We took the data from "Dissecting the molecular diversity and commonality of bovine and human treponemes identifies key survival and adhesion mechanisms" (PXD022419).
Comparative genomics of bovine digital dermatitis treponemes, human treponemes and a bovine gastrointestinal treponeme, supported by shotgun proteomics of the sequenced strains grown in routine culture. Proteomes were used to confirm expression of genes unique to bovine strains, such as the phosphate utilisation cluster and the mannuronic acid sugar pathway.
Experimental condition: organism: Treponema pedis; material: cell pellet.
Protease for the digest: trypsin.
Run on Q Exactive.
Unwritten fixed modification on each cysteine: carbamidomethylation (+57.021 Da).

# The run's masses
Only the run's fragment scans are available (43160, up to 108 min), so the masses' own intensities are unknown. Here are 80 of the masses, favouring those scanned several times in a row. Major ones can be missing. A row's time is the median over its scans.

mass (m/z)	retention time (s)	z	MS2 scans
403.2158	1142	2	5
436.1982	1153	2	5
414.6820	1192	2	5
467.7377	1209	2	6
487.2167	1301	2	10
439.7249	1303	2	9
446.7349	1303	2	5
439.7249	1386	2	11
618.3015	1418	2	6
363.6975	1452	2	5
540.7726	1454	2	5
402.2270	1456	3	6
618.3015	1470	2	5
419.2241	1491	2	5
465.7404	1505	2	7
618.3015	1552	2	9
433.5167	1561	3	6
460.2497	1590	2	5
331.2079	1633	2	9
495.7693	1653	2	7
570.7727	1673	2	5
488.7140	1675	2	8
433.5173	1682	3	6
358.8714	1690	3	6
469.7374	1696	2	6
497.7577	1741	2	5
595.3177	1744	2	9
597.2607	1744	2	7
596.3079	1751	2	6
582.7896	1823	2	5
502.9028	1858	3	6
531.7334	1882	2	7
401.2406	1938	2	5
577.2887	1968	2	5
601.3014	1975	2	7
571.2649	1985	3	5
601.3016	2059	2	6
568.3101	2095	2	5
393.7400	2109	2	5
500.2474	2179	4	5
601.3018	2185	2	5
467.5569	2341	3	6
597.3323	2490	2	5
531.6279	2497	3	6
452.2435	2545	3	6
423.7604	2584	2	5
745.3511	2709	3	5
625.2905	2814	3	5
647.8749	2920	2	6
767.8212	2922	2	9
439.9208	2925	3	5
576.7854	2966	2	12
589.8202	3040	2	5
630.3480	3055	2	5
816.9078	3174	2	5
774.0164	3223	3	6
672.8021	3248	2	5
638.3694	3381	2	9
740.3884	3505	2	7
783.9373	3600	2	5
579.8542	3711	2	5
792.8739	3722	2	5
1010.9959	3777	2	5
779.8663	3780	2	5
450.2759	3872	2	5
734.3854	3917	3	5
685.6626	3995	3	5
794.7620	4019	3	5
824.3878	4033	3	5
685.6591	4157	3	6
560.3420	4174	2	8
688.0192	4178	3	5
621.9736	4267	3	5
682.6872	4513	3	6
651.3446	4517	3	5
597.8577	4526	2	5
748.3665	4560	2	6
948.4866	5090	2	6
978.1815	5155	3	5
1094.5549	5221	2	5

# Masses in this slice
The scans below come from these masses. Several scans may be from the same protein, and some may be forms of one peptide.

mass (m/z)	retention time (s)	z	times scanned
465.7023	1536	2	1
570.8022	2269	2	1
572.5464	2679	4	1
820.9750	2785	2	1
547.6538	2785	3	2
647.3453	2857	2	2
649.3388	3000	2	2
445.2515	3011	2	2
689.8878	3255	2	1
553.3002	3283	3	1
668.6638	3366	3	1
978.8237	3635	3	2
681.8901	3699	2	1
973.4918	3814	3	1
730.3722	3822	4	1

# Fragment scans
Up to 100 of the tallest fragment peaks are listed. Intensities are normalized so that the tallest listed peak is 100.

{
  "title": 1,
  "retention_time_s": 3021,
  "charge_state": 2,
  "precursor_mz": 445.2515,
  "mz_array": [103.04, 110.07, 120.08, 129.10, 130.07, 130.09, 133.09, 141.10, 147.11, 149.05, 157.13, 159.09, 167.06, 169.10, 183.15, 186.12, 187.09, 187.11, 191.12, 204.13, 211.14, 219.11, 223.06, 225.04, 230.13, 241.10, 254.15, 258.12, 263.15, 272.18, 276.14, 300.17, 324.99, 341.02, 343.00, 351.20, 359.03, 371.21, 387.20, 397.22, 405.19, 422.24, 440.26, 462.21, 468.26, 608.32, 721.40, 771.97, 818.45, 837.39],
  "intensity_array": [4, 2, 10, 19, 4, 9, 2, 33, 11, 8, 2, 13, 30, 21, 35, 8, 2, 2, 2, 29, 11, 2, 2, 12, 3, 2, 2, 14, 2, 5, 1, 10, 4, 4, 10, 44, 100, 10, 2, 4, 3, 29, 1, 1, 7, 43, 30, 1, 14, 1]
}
Candidate peptides: {"APLWAFGK": "99%"}
Source protein: Peptidase, M24 (TPE_1651, S6A0D7, Treponema pedis)
Fragment ions:
- 120.08: imm. F
- 129.10: y1-18
- 130.09: y1-17
- 141.10: a2
- 147.11: y1
- 159.09: imm. W
- 169.10: b2
- 183.15: int PL-28
- 186.12: y2-18
- 187.11: y2-17
- 191.12: int AF-28
- 204.13: y2
- 211.14: int PL
- 219.11: int AF
- 230.13: int WA-28
- 258.12: int WA
- 272.18: int LW-28
- 300.17: int LW
- 351.20: y3
- 371.21: int LWA
- 397.22: int PLW
- 405.19: int WAF
- 422.24: y4
- 440.26: a4
- 462.21: int WAFG
- 468.26: b4
- 608.32: y5
- 721.40: y6
- 818.45: y7

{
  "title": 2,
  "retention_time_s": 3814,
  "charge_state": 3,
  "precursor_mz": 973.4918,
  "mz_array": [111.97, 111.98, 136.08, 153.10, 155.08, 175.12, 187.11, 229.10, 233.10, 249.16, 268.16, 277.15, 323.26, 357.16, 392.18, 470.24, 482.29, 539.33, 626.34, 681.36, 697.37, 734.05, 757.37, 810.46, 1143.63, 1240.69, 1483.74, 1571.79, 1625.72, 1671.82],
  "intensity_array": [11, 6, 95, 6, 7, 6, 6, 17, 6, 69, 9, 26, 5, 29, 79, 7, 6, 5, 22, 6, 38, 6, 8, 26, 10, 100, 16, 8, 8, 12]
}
Candidate peptides: {"YIDVPMQLGMVTSNEPGLYIAGSHGIR": "90%"}
Source protein: Peptidase, M24 (TPE_1651, S6A0D7, Treponema pedis)
Fragment ions:
- 136.08: imm. Y
- 155.08: int PG
- 175.12: y1
- 229.10: int PM
- 249.16: a2
- 268.16: int PGL
- 277.15: b2
- 357.16: int PMQ
- 392.18: b3
- 470.24: int PMQL
- 482.29: y4
- 626.34: y6
- 697.37: y7
- 810.46: y8
- 1143.63: y11
- 1240.69: y12
- 1483.74: y14
- 1671.82: y16

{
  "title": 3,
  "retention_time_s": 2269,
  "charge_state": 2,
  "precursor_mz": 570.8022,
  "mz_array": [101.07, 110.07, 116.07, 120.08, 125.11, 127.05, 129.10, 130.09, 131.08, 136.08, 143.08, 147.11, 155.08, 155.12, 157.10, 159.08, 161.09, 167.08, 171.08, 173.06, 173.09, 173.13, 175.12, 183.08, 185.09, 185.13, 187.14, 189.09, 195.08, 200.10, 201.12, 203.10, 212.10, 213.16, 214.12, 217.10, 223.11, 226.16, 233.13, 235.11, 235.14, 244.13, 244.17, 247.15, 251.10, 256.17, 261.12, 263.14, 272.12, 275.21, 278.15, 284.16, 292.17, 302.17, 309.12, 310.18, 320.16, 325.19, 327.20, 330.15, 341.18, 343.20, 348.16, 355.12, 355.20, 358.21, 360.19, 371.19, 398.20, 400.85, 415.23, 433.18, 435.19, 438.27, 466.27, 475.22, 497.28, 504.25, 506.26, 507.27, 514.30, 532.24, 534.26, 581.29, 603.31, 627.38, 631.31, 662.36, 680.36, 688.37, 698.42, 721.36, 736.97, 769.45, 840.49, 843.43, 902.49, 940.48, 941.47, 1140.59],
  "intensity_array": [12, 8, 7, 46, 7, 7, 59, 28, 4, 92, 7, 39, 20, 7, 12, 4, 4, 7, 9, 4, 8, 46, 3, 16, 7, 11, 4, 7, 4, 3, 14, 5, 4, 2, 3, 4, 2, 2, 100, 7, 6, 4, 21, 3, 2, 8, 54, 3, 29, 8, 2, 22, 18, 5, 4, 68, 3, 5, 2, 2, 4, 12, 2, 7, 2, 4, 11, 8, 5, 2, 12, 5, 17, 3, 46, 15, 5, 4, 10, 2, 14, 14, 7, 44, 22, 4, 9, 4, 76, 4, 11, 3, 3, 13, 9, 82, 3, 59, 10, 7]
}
Candidate peptides: {"LSPYVDGVYK": "99%"}
Source protein: Peptidase, M24 (TPE_1651, S6A0D7, Treponema pedis)
Fragment ions:
- 129.10: y1-18
- 130.09: y1-17
- 136.08: imm. Y
- 147.11: y1
- 157.10: int GV
- 167.08: int SP-18
- 173.06: int DG
- 173.13: a2
- 185.09: int SP
- 201.12: b2
- 233.13: int PY-28
- 235.14: int YV-28
- 261.12: int PY
- 263.14: int YV
- 272.12: int VDG
- 292.17: y2-18
- 310.18: y2
- 320.16: int GVY
- 348.16: int SPY
- 360.19: int PYV
- 371.19: int VDGV
- 435.19: int YVDG
- 466.27: y4
- 475.22: int PYVD
- 532.24: int PYVDG
- 581.29: y5
- 631.31: int PYVDGV
- 680.36: y6
- 843.43: y7
- 940.48: y8
- 1140.59: precursor
Further peaks fit a co-eluting peptide: STLAAAIVGNPK (2+, m/z 571.33): b2 189.09, y2 244.17, b3 302.17, y3 358.21, y4 415.23, y5 514.30, y6 627.38, y7 698.42, y9 840.49

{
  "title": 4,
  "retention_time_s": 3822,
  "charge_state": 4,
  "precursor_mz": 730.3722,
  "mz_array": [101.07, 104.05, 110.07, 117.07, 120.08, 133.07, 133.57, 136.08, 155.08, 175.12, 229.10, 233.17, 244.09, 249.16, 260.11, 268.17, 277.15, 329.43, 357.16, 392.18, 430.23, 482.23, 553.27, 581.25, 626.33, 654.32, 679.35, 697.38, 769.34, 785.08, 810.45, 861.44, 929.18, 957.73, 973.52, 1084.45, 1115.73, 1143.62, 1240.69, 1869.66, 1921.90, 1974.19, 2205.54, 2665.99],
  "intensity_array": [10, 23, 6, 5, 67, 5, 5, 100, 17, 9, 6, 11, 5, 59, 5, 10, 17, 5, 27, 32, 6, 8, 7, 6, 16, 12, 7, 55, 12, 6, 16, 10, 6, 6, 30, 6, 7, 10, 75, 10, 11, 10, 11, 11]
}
Same neutral mass as scan 2, in a different charge state and at about the same time. Recurring here: that scan's b2, b3, y1, y6, y7, y8, y11 and y12.
Candidate peptides: {"YIDVPMQLGMVTSNEPGLYIAGSHGIR": "90%"}
Source protein: Peptidase, M24 (TPE_1651, S6A0D7, Treponema pedis)
Fragment ions:
- 101.07: imm. Q
- 104.05: imm. M
- 110.07: imm. H
- 136.08: imm. Y
- 155.08: int PG
- 175.12: y1
- 229.10: int PM
- 244.09: int NE
- 249.16: a2
- 260.11: int MQ
- 268.17: int PGL
- 277.15: b2
- 357.16: int PMQ
- 392.18: b3
- 626.33: y6
- 697.38: y7
- 810.45: y8
- 973.52: y9
- 1143.62: y11
- 1240.69: y12

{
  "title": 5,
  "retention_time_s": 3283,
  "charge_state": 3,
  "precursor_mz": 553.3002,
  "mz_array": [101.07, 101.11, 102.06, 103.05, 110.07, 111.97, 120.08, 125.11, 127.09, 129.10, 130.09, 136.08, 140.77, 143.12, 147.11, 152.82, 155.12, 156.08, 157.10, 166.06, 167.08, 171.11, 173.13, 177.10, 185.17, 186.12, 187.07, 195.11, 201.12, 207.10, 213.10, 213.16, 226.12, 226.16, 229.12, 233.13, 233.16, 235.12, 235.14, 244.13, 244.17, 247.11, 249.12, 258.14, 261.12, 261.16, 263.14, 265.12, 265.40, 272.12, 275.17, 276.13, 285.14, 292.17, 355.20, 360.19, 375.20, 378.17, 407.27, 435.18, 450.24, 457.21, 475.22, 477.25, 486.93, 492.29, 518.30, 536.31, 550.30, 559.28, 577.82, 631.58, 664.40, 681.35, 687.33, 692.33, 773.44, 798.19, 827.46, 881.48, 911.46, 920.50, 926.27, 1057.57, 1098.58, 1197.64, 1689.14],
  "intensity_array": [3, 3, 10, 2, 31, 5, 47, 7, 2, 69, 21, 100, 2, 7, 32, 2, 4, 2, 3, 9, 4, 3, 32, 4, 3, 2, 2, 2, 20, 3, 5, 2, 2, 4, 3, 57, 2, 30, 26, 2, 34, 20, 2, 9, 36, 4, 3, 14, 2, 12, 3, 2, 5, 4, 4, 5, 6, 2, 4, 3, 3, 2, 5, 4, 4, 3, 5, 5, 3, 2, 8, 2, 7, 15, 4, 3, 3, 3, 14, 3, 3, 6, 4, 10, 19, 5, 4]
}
Against scan 3, this peptide measures about 517.29 Da heavier. Shared peaks include that scan's b2 and y1. Shifted by that mass: that scan's y2 to 827.46 (y6 here), y5 to 1098.58 (y9 here), y6 to 1197.64 (y10 here).
Candidate peptides: {"LSPYVDGVYKEFLK": "99%"}
Source protein: Peptidase, M24 (TPE_1651, S6A0D7, Treponema pedis)
Fragment ions:
- 101.11: imm. K
- 102.06: imm. E
- 120.08: imm. F
- 129.10: y1-18
- 130.09: y1-17
- 136.08: imm. Y
- 147.11: y1
- 173.13: a2
- 201.12: b2
- 272.12: int VDG
- 360.19: int PYV
- 407.27: y3
- 475.22: int PYVD
- 492.29: y8(2+)
- 518.30: y4-18
- 536.31: y4
- 664.40: y5
- 827.46: y6
- 1098.58: y9
- 1197.64: y10

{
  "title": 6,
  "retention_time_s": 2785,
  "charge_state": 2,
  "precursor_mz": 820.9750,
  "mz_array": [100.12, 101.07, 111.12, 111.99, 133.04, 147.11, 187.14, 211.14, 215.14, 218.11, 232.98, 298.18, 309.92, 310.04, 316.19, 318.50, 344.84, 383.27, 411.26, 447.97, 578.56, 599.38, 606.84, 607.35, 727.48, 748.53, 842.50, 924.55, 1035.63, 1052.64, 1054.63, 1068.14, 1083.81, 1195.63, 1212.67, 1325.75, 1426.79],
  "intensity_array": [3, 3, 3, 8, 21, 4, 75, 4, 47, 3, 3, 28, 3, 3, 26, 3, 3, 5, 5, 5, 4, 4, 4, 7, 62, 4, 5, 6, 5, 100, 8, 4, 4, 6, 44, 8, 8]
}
Candidate peptides: {"TITLCPIDTRPIIK": "99%"}
Source protein: Peptidase, M24 (TPE_1651, S6A0D7, Treponema pedis)
Fragment ions:
- 133.04: imm. C(cam)
- 147.11: y1
- 187.14: a2
- 211.14: int PI
- 215.14: b2
- 298.18: b3-18
- 316.19: b3
- 411.26: b4-18
- 606.84: y10(2+)
- 727.48: y6
- 842.50: y7
- 1035.63: y9-17
- 1052.64: y9
- 1195.63: y10-17
- 1212.67: y10
- 1325.75: y11
- 1426.79: y12

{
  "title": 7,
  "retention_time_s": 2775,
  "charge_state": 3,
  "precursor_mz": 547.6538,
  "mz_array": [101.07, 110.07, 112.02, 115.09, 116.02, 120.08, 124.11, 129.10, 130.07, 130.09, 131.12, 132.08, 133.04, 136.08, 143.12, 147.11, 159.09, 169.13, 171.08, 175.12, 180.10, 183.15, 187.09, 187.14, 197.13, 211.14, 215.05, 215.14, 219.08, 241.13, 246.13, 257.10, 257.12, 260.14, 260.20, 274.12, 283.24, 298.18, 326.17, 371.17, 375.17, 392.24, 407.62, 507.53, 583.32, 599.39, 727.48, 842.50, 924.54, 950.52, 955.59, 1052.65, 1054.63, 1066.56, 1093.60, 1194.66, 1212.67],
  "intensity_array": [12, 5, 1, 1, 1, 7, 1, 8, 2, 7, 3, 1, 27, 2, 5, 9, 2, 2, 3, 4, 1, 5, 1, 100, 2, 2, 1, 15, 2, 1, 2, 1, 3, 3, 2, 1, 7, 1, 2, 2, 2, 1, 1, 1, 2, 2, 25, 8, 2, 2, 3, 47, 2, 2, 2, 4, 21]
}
Same neutral mass as scan 6, at another charge and at about the same time. Shared peaks include that scan's b2, y1, y6, y7, y9 and y10.
Candidate peptides: {"TITLCPIDTRPIIK": "99%"}
Source protein: Peptidase, M24 (TPE_1651, S6A0D7, Treponema pedis)
Fragment ions:
- 129.10: y1-18
- 130.09: y1-17
- 133.04: imm. C(cam)
- 147.11: y1
- 183.15: int PI-28
- 187.14: y3(2+)
- 197.13: b2-18
- 211.14: int PI
- 215.14: b2
- 246.13: int LC-28
- 260.20: y2
- 274.12: int LC
- 298.18: b3-18
- 371.17: int LCP
- 375.17: int TLC
- 583.32: int PIDTR
- 727.48: y6
- 842.50: y7
- 955.59: y8
- 1052.65: y9
- 1194.66: y10-18
- 1212.67: y10

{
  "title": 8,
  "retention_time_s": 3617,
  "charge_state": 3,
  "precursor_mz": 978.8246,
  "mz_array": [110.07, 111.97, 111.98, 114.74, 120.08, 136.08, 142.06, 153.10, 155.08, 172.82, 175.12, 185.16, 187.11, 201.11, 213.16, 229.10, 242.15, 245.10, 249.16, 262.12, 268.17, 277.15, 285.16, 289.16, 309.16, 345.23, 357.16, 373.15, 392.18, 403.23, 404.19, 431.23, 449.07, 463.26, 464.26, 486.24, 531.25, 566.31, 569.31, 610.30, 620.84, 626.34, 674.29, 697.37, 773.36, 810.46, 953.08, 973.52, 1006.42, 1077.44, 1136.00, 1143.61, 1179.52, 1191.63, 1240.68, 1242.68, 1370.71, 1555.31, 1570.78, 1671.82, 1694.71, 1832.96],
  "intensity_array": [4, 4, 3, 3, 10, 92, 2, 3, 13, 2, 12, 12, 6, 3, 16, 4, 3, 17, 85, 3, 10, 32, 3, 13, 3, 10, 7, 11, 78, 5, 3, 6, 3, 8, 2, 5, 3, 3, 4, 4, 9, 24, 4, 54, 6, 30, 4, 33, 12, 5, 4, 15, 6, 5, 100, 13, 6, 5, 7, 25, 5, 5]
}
Against scan 4, the neutral mass is about 15.99 Da heavier. The peaks in common include scan 4's b3, y1, y6, y7, y8, y9, y11 and y12.
Candidate peptides: {"YIDVPM(+15.99)QLGMVTSNEPGLYIAGSHGIR": "60%", "YIDVPMQLGM(+15.99)VTSNEPGLYIAGSHGIR": "35%"}
Source protein: Peptidase, M24 (TPE_1651, S6A0D7, Treponema pedis)
Fragment ions under the best match:
- 110.07: imm. H
- 136.08: imm. Y
- 155.08: int PG
- 175.12: y1
- 242.15: int QL
- 245.10: int PM(+15.99)
- 249.16: a2
- 268.17: int PGL
- 277.15: b2
- 285.16: y5(2+)
- 345.23: y3
- 373.15: int PM(+15.99)Q
- 392.18: b3
- 431.23: int PGLY
- 486.24: int PM(+15.99)QL
- 569.31: y5
- 620.84: y12(2+)
- 626.34: y6
- 697.37: y7
- 810.46: y8
- 973.52: y9
- 1143.61: y11
- 1240.68: y12
- 1570.78: y15
- 1671.82: y16

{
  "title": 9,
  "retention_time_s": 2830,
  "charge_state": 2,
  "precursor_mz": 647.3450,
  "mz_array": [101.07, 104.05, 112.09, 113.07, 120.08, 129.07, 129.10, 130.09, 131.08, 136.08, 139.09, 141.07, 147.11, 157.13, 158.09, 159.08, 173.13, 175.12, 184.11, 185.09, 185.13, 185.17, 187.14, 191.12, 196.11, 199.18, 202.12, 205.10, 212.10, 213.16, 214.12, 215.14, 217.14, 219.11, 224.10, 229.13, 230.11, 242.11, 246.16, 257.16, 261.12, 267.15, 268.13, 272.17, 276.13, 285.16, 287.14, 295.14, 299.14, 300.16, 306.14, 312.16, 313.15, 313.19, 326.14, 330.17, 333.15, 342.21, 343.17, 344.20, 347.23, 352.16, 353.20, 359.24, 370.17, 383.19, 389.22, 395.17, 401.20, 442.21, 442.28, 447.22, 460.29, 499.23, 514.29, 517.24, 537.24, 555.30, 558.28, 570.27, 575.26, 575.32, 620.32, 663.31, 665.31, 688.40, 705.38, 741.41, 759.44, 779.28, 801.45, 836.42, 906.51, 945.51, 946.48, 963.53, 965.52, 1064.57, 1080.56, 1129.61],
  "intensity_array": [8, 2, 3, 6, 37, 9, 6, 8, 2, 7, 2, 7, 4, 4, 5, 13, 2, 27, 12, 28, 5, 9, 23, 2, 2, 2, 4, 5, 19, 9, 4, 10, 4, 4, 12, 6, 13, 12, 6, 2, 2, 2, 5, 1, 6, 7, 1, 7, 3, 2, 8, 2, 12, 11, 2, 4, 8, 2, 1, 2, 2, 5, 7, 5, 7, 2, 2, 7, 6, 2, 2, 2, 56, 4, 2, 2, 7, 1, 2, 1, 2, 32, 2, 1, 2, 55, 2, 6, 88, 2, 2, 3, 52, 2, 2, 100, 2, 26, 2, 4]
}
Candidate peptides: {"AGTTGFALDTLAR": "99%"}
Source protein: Peptidase, M24 (TPE_1651, S6A0D7, Treponema pedis)
Fragment ions:
- 101.07: a2
- 112.09: imm. R-17
- 120.08: imm. F
- 129.07: b2
- 131.08: int GT-28
- 141.07: int GT-18
- 157.13: int AL-28
- 158.09: y1-17
- 159.08: int GT
- 175.12: y1
- 185.13: int AL
- 187.14: int TL-28
- 191.12: int FA-28
- 202.12: a3
- 205.10: int GF
- 212.10: b3-18
- 215.14: int TL
- 219.11: int FA
- 229.13: y2-17
- 230.11: b3
- 246.16: y2
- 276.13: int GFA
- 300.16: int ALD
- 306.14: int TGF
- 312.16: int LDT-18
- 313.15: b4-18
- 330.17: int LDT
- 342.21: y3-17
- 359.24: y3
- 370.17: b5-18
- 389.22: int GFAL
- 401.20: int ALDT
- 442.28: y4-18
- 460.29: y4
- 517.24: b6-18
- 558.28: y5-17
- 575.32: y5
- 688.40: y6
- 759.44: y7
- 906.51: y8
- 945.51: y9-18
- 963.53: y9
- 1064.57: y10

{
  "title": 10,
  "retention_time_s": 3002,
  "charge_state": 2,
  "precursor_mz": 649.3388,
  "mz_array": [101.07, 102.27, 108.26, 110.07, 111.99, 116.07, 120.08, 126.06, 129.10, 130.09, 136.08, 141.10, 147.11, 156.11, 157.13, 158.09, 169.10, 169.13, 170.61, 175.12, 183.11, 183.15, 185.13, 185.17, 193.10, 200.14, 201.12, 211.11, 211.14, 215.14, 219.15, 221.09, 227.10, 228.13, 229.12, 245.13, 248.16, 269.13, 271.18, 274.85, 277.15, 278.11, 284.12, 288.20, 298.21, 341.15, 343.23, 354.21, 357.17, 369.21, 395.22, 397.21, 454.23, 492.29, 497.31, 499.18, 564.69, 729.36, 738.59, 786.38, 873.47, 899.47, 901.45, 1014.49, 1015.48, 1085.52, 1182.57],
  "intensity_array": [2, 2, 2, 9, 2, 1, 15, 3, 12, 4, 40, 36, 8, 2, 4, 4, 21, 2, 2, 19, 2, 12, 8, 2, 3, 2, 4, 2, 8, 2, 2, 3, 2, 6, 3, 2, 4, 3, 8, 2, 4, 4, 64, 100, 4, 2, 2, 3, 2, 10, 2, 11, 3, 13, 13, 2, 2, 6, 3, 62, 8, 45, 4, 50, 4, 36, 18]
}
Candidate peptides: none found

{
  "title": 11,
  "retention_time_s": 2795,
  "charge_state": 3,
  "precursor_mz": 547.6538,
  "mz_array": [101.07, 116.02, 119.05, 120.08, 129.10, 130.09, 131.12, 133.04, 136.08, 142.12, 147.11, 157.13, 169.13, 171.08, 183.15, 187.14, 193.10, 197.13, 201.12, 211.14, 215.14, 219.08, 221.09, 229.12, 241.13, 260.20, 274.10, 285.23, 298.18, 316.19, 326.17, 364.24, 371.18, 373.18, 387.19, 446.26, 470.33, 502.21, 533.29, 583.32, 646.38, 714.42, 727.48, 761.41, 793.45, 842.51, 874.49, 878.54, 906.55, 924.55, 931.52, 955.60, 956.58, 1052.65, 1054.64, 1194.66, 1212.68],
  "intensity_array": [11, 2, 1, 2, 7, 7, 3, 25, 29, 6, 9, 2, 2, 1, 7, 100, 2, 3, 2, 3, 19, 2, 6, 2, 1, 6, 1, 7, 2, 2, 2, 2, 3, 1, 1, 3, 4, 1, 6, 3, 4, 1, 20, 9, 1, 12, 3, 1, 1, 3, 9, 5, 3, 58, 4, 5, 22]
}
The same precursor as scan 7 and at about the same time. Shared peaks include that scan's y1, y2, y3(2+), y6, y7, y8, y9 and y10.
Candidate peptides: {"TITLCPIDTRPIIK": "99%"}
Source protein: Peptidase, M24 (TPE_1651, S6A0D7, Treponema pedis)
Fragment ions:
- 129.10: y1-18
- 130.09: y1-17
- 133.04: imm. C(cam)
- 147.11: y1
- 183.15: int PI-28
- 187.14: y3(2+)
- 197.13: b2-18
- 201.12: int ID-28
- 211.14: int PI
- 215.14: b2
- 229.12: int ID
- 260.20: y2
- 298.18: b3-18
- 316.19: b3
- 326.17: int PID
- 364.24: y6(2+)
- 371.18: int LCP
- 470.33: y4
- 583.32: int PIDTR
- 727.48: y6
- 842.51: y7
- 955.60: y8
- 1052.65: y9
- 1212.68: y10
Further peaks fit a co-eluting peptide: YGLDISGELK (2+, m/z 547.79): b2 221.09, y4 446.26, y5 533.29, y6 646.38, y7 761.41, y8 874.49, y9 931.52

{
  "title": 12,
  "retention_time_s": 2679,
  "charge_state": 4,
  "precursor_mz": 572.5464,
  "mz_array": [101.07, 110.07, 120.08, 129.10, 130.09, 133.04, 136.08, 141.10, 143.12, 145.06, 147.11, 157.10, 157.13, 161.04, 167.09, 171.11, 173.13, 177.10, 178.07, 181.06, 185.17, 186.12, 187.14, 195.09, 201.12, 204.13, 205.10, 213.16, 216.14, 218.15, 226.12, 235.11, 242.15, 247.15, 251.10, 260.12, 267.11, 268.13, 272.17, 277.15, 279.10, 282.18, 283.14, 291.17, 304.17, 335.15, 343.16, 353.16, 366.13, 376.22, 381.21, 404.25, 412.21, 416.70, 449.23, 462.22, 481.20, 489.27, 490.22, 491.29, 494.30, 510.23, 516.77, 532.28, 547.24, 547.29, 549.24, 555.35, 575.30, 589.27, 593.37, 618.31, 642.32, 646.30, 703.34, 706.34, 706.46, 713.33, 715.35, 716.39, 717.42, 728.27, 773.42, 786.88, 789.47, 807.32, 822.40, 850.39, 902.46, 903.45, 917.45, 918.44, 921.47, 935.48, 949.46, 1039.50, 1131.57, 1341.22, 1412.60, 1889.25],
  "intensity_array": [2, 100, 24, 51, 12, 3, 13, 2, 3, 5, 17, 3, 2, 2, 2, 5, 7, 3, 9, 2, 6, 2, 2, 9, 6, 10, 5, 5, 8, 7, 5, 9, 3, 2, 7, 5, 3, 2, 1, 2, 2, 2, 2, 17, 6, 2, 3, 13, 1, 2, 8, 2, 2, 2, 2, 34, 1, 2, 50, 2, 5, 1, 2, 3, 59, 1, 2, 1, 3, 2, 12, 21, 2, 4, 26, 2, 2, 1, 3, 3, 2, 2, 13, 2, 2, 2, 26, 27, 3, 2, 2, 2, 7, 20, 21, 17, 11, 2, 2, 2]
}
Candidate peptides: {"HGTGHGVGFVLSVHEGPQSISGK": "99%"}
Source protein: Peptidase, M24 (TPE_1651, S6A0D7, Treponema pedis)
Fragment ions:
- 101.07: imm. Q
- 110.07: imm. H
- 120.08: imm. F
- 129.10: y1-18
- 130.09: y1-17
- 145.06: int SG
- 147.11: y1
- 157.10: int GV
- 167.09: a2
- 173.13: int LS-28
- 177.10: int GF-28
- 185.17: int VL-28
- 186.12: y2-18
- 195.09: b2
- 201.12: int LS
- 204.13: y2
- 205.10: int GF
- 213.16: int VL
- 226.12: int PQ
- 247.15: int FV
- 267.11: int HE
- 283.14: int GPQ
- 291.17: y3
- 304.17: int VGF
- 335.15: b4-18
- 343.16: b8-18(2+)
- 353.16: b4
- 404.25: y4
- 416.70: b9-18(2+)
- 462.22: a5
- 490.22: b5
- 491.29: y5
- 547.24: b6
- 575.30: b12(2+)
- 618.31: a7
- 646.30: b7
- 703.34: b8
- 716.39: y7
- 773.42: y8
- 822.40: a9
- 850.39: b9
- 902.46: y9
- 921.47: a10
- 949.46: b10
- 1131.57: b12-18

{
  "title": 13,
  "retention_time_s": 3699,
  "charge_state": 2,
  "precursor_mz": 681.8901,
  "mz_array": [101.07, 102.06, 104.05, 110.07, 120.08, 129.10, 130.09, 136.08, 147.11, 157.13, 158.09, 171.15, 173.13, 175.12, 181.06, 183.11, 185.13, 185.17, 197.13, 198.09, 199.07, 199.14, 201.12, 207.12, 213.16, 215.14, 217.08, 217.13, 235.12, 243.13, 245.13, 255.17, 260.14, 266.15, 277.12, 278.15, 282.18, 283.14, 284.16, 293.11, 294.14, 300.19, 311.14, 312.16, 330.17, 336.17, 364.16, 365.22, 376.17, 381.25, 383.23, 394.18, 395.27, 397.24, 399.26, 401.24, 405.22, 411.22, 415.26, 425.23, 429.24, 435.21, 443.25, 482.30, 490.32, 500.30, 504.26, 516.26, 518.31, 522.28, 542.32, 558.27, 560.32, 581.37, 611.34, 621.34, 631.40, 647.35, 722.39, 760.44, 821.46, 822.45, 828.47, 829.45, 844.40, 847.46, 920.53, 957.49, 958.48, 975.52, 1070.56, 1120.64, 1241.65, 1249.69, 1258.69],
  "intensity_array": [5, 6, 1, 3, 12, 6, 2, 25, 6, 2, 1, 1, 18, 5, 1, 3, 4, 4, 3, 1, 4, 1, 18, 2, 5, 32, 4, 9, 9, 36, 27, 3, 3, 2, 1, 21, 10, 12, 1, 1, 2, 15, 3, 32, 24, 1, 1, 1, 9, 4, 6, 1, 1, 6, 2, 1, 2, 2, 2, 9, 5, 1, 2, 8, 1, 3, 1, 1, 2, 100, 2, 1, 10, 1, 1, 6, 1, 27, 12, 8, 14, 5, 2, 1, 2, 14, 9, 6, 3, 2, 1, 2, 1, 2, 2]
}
Candidate peptides: {"IESLVVTVPFMK": "99%"}
Source protein: Peptidase, M24 (TPE_1651, S6A0D7, Treponema pedis)
Fragment ions:
- 102.06: imm. E
- 104.05: imm. M
- 120.08: imm. F
- 129.10: y1-18
- 130.09: y1-17
- 147.11: y1
- 171.15: int VV-28
- 173.13: int SL-28
- 183.11: int SL-18
- 185.17: int LV-28
- 197.13: int VP
- 199.07: int ES-18
- 199.14: int VV
- 201.12: int SL
- 213.16: int LV
- 215.14: a2
- 217.08: int ES
- 217.13: int PF-28
- 243.13: b2
- 245.13: int PF
- 260.14: y2-18
- 278.15: y2
- 282.18: int SLV-18
- 300.19: int SLV
- 312.16: b3-18
- 330.17: b3
- 376.17: int PFM
- 397.24: int VTVP
- 415.26: a4
- 425.23: y3
- 429.24: int ESLV
- 443.25: b4
- 504.26: y4-18
- 522.28: y4
- 542.32: b5
- 621.34: y5
- 722.39: y6
- 821.46: y7
- 920.53: y8
- 1120.64: y10
- 1249.69: y11

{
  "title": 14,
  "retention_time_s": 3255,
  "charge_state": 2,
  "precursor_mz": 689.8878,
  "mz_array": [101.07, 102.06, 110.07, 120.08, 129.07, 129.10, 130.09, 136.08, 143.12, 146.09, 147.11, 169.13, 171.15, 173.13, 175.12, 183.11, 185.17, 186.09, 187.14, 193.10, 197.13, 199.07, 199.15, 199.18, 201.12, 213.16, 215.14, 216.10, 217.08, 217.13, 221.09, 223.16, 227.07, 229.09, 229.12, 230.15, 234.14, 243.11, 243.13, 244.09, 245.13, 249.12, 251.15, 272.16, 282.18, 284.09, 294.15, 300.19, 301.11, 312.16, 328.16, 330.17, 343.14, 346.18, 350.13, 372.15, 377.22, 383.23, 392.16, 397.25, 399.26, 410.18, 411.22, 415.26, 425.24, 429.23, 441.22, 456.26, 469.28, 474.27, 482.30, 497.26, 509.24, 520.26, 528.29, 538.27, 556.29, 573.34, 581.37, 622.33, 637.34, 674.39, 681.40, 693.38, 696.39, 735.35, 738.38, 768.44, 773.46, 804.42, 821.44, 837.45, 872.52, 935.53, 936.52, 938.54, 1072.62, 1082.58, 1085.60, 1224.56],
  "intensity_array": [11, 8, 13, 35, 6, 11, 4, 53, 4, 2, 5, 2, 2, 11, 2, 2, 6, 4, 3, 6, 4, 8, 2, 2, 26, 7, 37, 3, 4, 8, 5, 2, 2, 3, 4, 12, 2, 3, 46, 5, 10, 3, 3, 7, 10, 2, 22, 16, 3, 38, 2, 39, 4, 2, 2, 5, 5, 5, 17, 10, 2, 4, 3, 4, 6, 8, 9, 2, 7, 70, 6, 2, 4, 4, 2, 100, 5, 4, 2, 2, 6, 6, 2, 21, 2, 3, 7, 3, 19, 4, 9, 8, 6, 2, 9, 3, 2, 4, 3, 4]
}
Compared with scan 13, this peptide measures about 16.00 Da heavier. Shared peaks include scan 13's b2, b3 and y1. Shifted by that mass: scan 13's y2 to 294.15, y3 to 441.22, y4 to 538.27, y5 to 637.34, y6 to 738.38.
Candidate peptides: {"IESLVVTVPFM(+15.99)K": "99%"}
Source protein: Peptidase, M24 (TPE_1651, S6A0D7, Treponema pedis)
Fragment ions:
- 102.06: imm. E
- 120.08: imm. F
- 129.10: y1-18
- 130.09: y1-17
- 147.11: y1
- 215.14: a2
- 230.15: y2-64
- 243.13: b2
- 282.18: int SLV-18
- 294.15: y2
- 300.19: int SLV
- 312.16: b3-18
- 330.17: b3
- 377.22: y3-64
- 392.16: int PFM(+15.99)
- 399.26: int SLVV
- 425.24: b4-18
- 429.23: int ESLV
- 441.22: y3
- 474.27: y4-64
- 520.26: y4-18
- 538.27: y4
- 573.34: y5-64
- 637.34: y5
- 674.39: y6-64
- 738.38: y6
- 773.46: y7-64
- 837.45: y7
- 872.52: y8-64
- 936.52: y8

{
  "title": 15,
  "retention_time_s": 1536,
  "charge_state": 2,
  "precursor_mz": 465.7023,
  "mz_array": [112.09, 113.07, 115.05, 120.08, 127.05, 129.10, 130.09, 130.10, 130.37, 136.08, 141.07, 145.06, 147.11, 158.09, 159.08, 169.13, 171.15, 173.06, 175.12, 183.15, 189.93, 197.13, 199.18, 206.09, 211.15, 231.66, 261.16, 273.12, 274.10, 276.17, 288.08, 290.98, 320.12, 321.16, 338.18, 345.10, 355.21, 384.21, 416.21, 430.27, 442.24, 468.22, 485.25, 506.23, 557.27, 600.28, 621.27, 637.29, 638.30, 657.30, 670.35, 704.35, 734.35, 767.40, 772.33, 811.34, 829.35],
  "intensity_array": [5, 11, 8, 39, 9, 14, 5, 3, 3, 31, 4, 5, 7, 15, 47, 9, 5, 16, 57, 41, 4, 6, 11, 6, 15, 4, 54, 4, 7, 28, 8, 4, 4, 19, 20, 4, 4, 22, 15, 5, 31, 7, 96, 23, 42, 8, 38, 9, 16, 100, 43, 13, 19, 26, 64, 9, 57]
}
Candidate peptides: {"TGDGDFYR": "99%"}
Source protein: Peptidase, M24 (TPE_1651, S6A0D7, Treponema pedis)
Fragment ions:
- 112.09: imm. R-17
- 120.08: imm. F
- 136.08: imm. Y
- 141.07: b2-18
- 145.06: int GD-28
- 158.09: y1-17
- 159.08: b2
- 173.06: int GD
- 175.12: y1
- 274.10: b3
- 288.08: int DGD
- 320.12: int GDF
- 321.16: y2-17
- 338.18: y2
- 468.22: y3-17
- 485.25: y3
- 600.28: y4
- 657.30: y5
- 772.33: y6
- 811.34: y7-18
- 829.35: y7

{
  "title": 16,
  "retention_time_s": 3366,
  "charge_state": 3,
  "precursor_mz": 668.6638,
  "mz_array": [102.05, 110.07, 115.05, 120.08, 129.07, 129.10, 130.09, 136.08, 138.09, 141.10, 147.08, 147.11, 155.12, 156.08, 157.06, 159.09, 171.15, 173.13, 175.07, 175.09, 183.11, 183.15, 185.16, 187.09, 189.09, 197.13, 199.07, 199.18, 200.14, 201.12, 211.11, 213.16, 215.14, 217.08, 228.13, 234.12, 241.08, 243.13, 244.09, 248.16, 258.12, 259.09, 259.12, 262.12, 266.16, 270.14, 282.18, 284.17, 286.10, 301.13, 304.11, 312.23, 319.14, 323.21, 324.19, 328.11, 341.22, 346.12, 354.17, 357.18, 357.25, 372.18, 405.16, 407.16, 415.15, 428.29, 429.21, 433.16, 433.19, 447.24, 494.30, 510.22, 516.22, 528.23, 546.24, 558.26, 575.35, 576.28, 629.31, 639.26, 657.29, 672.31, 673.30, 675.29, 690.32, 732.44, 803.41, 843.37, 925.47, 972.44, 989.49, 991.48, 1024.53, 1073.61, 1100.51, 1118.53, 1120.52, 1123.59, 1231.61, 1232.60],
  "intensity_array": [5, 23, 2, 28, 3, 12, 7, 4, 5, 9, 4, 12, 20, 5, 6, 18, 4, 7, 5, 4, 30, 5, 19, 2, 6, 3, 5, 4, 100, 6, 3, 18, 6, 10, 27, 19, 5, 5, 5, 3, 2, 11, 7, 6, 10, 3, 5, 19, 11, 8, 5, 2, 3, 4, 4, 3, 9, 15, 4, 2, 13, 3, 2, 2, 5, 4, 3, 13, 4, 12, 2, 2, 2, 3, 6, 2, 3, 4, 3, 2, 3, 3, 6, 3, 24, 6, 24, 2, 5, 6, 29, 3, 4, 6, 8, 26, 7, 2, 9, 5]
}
Candidate peptides: {"NLLSSEEIEWLNEYHK": "99%"}
Source protein: Peptidase, M24 (TPE_1651, S6A0D7, Treponema pedis)
Fragment ions:
- 110.07: imm. H
- 129.10: y1-18
- 130.09: y1-17
- 136.08: imm. Y
- 147.08: int SS-28
- 147.11: y1
- 157.06: int SS-18
- 159.09: imm. W
- 173.13: int LS-28
- 175.07: int SS
- 183.11: int LS-18
- 189.09: int SE-28
- 199.07: int SE-18
- 200.14: a2
- 201.12: int LS
- 211.11: b2-17
- 215.14: int EI-28
- 217.08: int SE
- 228.13: b2
- 241.08: int EE-18
- 243.13: int EI
- 244.09: int NE
- 259.09: int EE
- 266.16: y2-18
- 284.17: y2
- 286.10: int SSE-18
- 301.13: int YH
- 304.11: int SSE
- 323.21: b3-18
- 324.19: b3-17
- 328.11: int SEE-18
- 341.22: b3
- 346.12: int SEE
- 354.17: int EEI-18
- 357.18: int LNE
- 372.18: int EEI
- 407.16: int NEY
- 429.21: int IEW
- 433.16: int SSEE
- 447.24: y3
- 558.26: y4-18
- 576.28: y4
- 672.31: y5-18
- 673.30: y5-17
- 690.32: y5
- 803.41: y6
- 989.49: y7
- 1118.53: y8
- 1231.61: y9
Further peaks fit a co-eluting peptide: NFGGNLGVFAPIK (2+, m/z 667.37): b2 262.12, b3 319.14, y3 357.25, y4 428.29, y5 575.35

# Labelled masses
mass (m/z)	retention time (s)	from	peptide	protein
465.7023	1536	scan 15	TGDGDFYR	Peptidase, M24 (S6A0D7)
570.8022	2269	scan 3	LSPYVDGVYK	Peptidase, M24 (S6A0D7)
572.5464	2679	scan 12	HGTGHGVGFVLSVHEGPQSISGK	Peptidase, M24 (S6A0D7)
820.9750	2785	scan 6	TITLCPIDTRPIIK	Peptidase, M24 (S6A0D7)
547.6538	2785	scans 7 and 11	TITLCPIDTRPIIK	Peptidase, M24 (S6A0D7)
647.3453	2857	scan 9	AGTTGFALDTLAR	Peptidase, M24 (S6A0D7)
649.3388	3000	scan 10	unknown	-
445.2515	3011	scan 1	APLWAFGK	Peptidase, M24 (S6A0D7)
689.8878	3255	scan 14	IESLVVTVPFM(+15.99)K	Peptidase, M24 (S6A0D7)
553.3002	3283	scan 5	LSPYVDGVYKEFLK	Peptidase, M24 (S6A0D7)
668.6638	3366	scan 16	NLLSSEEIEWLNEYHK	Peptidase, M24 (S6A0D7)
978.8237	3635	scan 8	YIDVPM(+15.99)QLGMVTSNEPGLYIAGSHGIR (site uncertain)	Peptidase, M24 (S6A0D7)
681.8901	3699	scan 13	IESLVVTVPFMK	Peptidase, M24 (S6A0D7)
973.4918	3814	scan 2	YIDVPMQLGMVTSNEPGLYIAGSHGIR	Peptidase, M24 (S6A0D7)
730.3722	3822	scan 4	YIDVPMQLGMVTSNEPGLYIAGSHGIR	Peptidase, M24 (S6A0D7)

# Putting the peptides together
- Scans 1, 2, 3, 4, 5, 6, 7, 8, 9, 11, 12, 13, 14, 15 and 16: 10 peptides of Peptidase, M24 (TPE_1651, S6A0D7, Treponema pedis). These scans cover residues 439-459, 463-532, 535-564 and 570-583 of its 589 residues.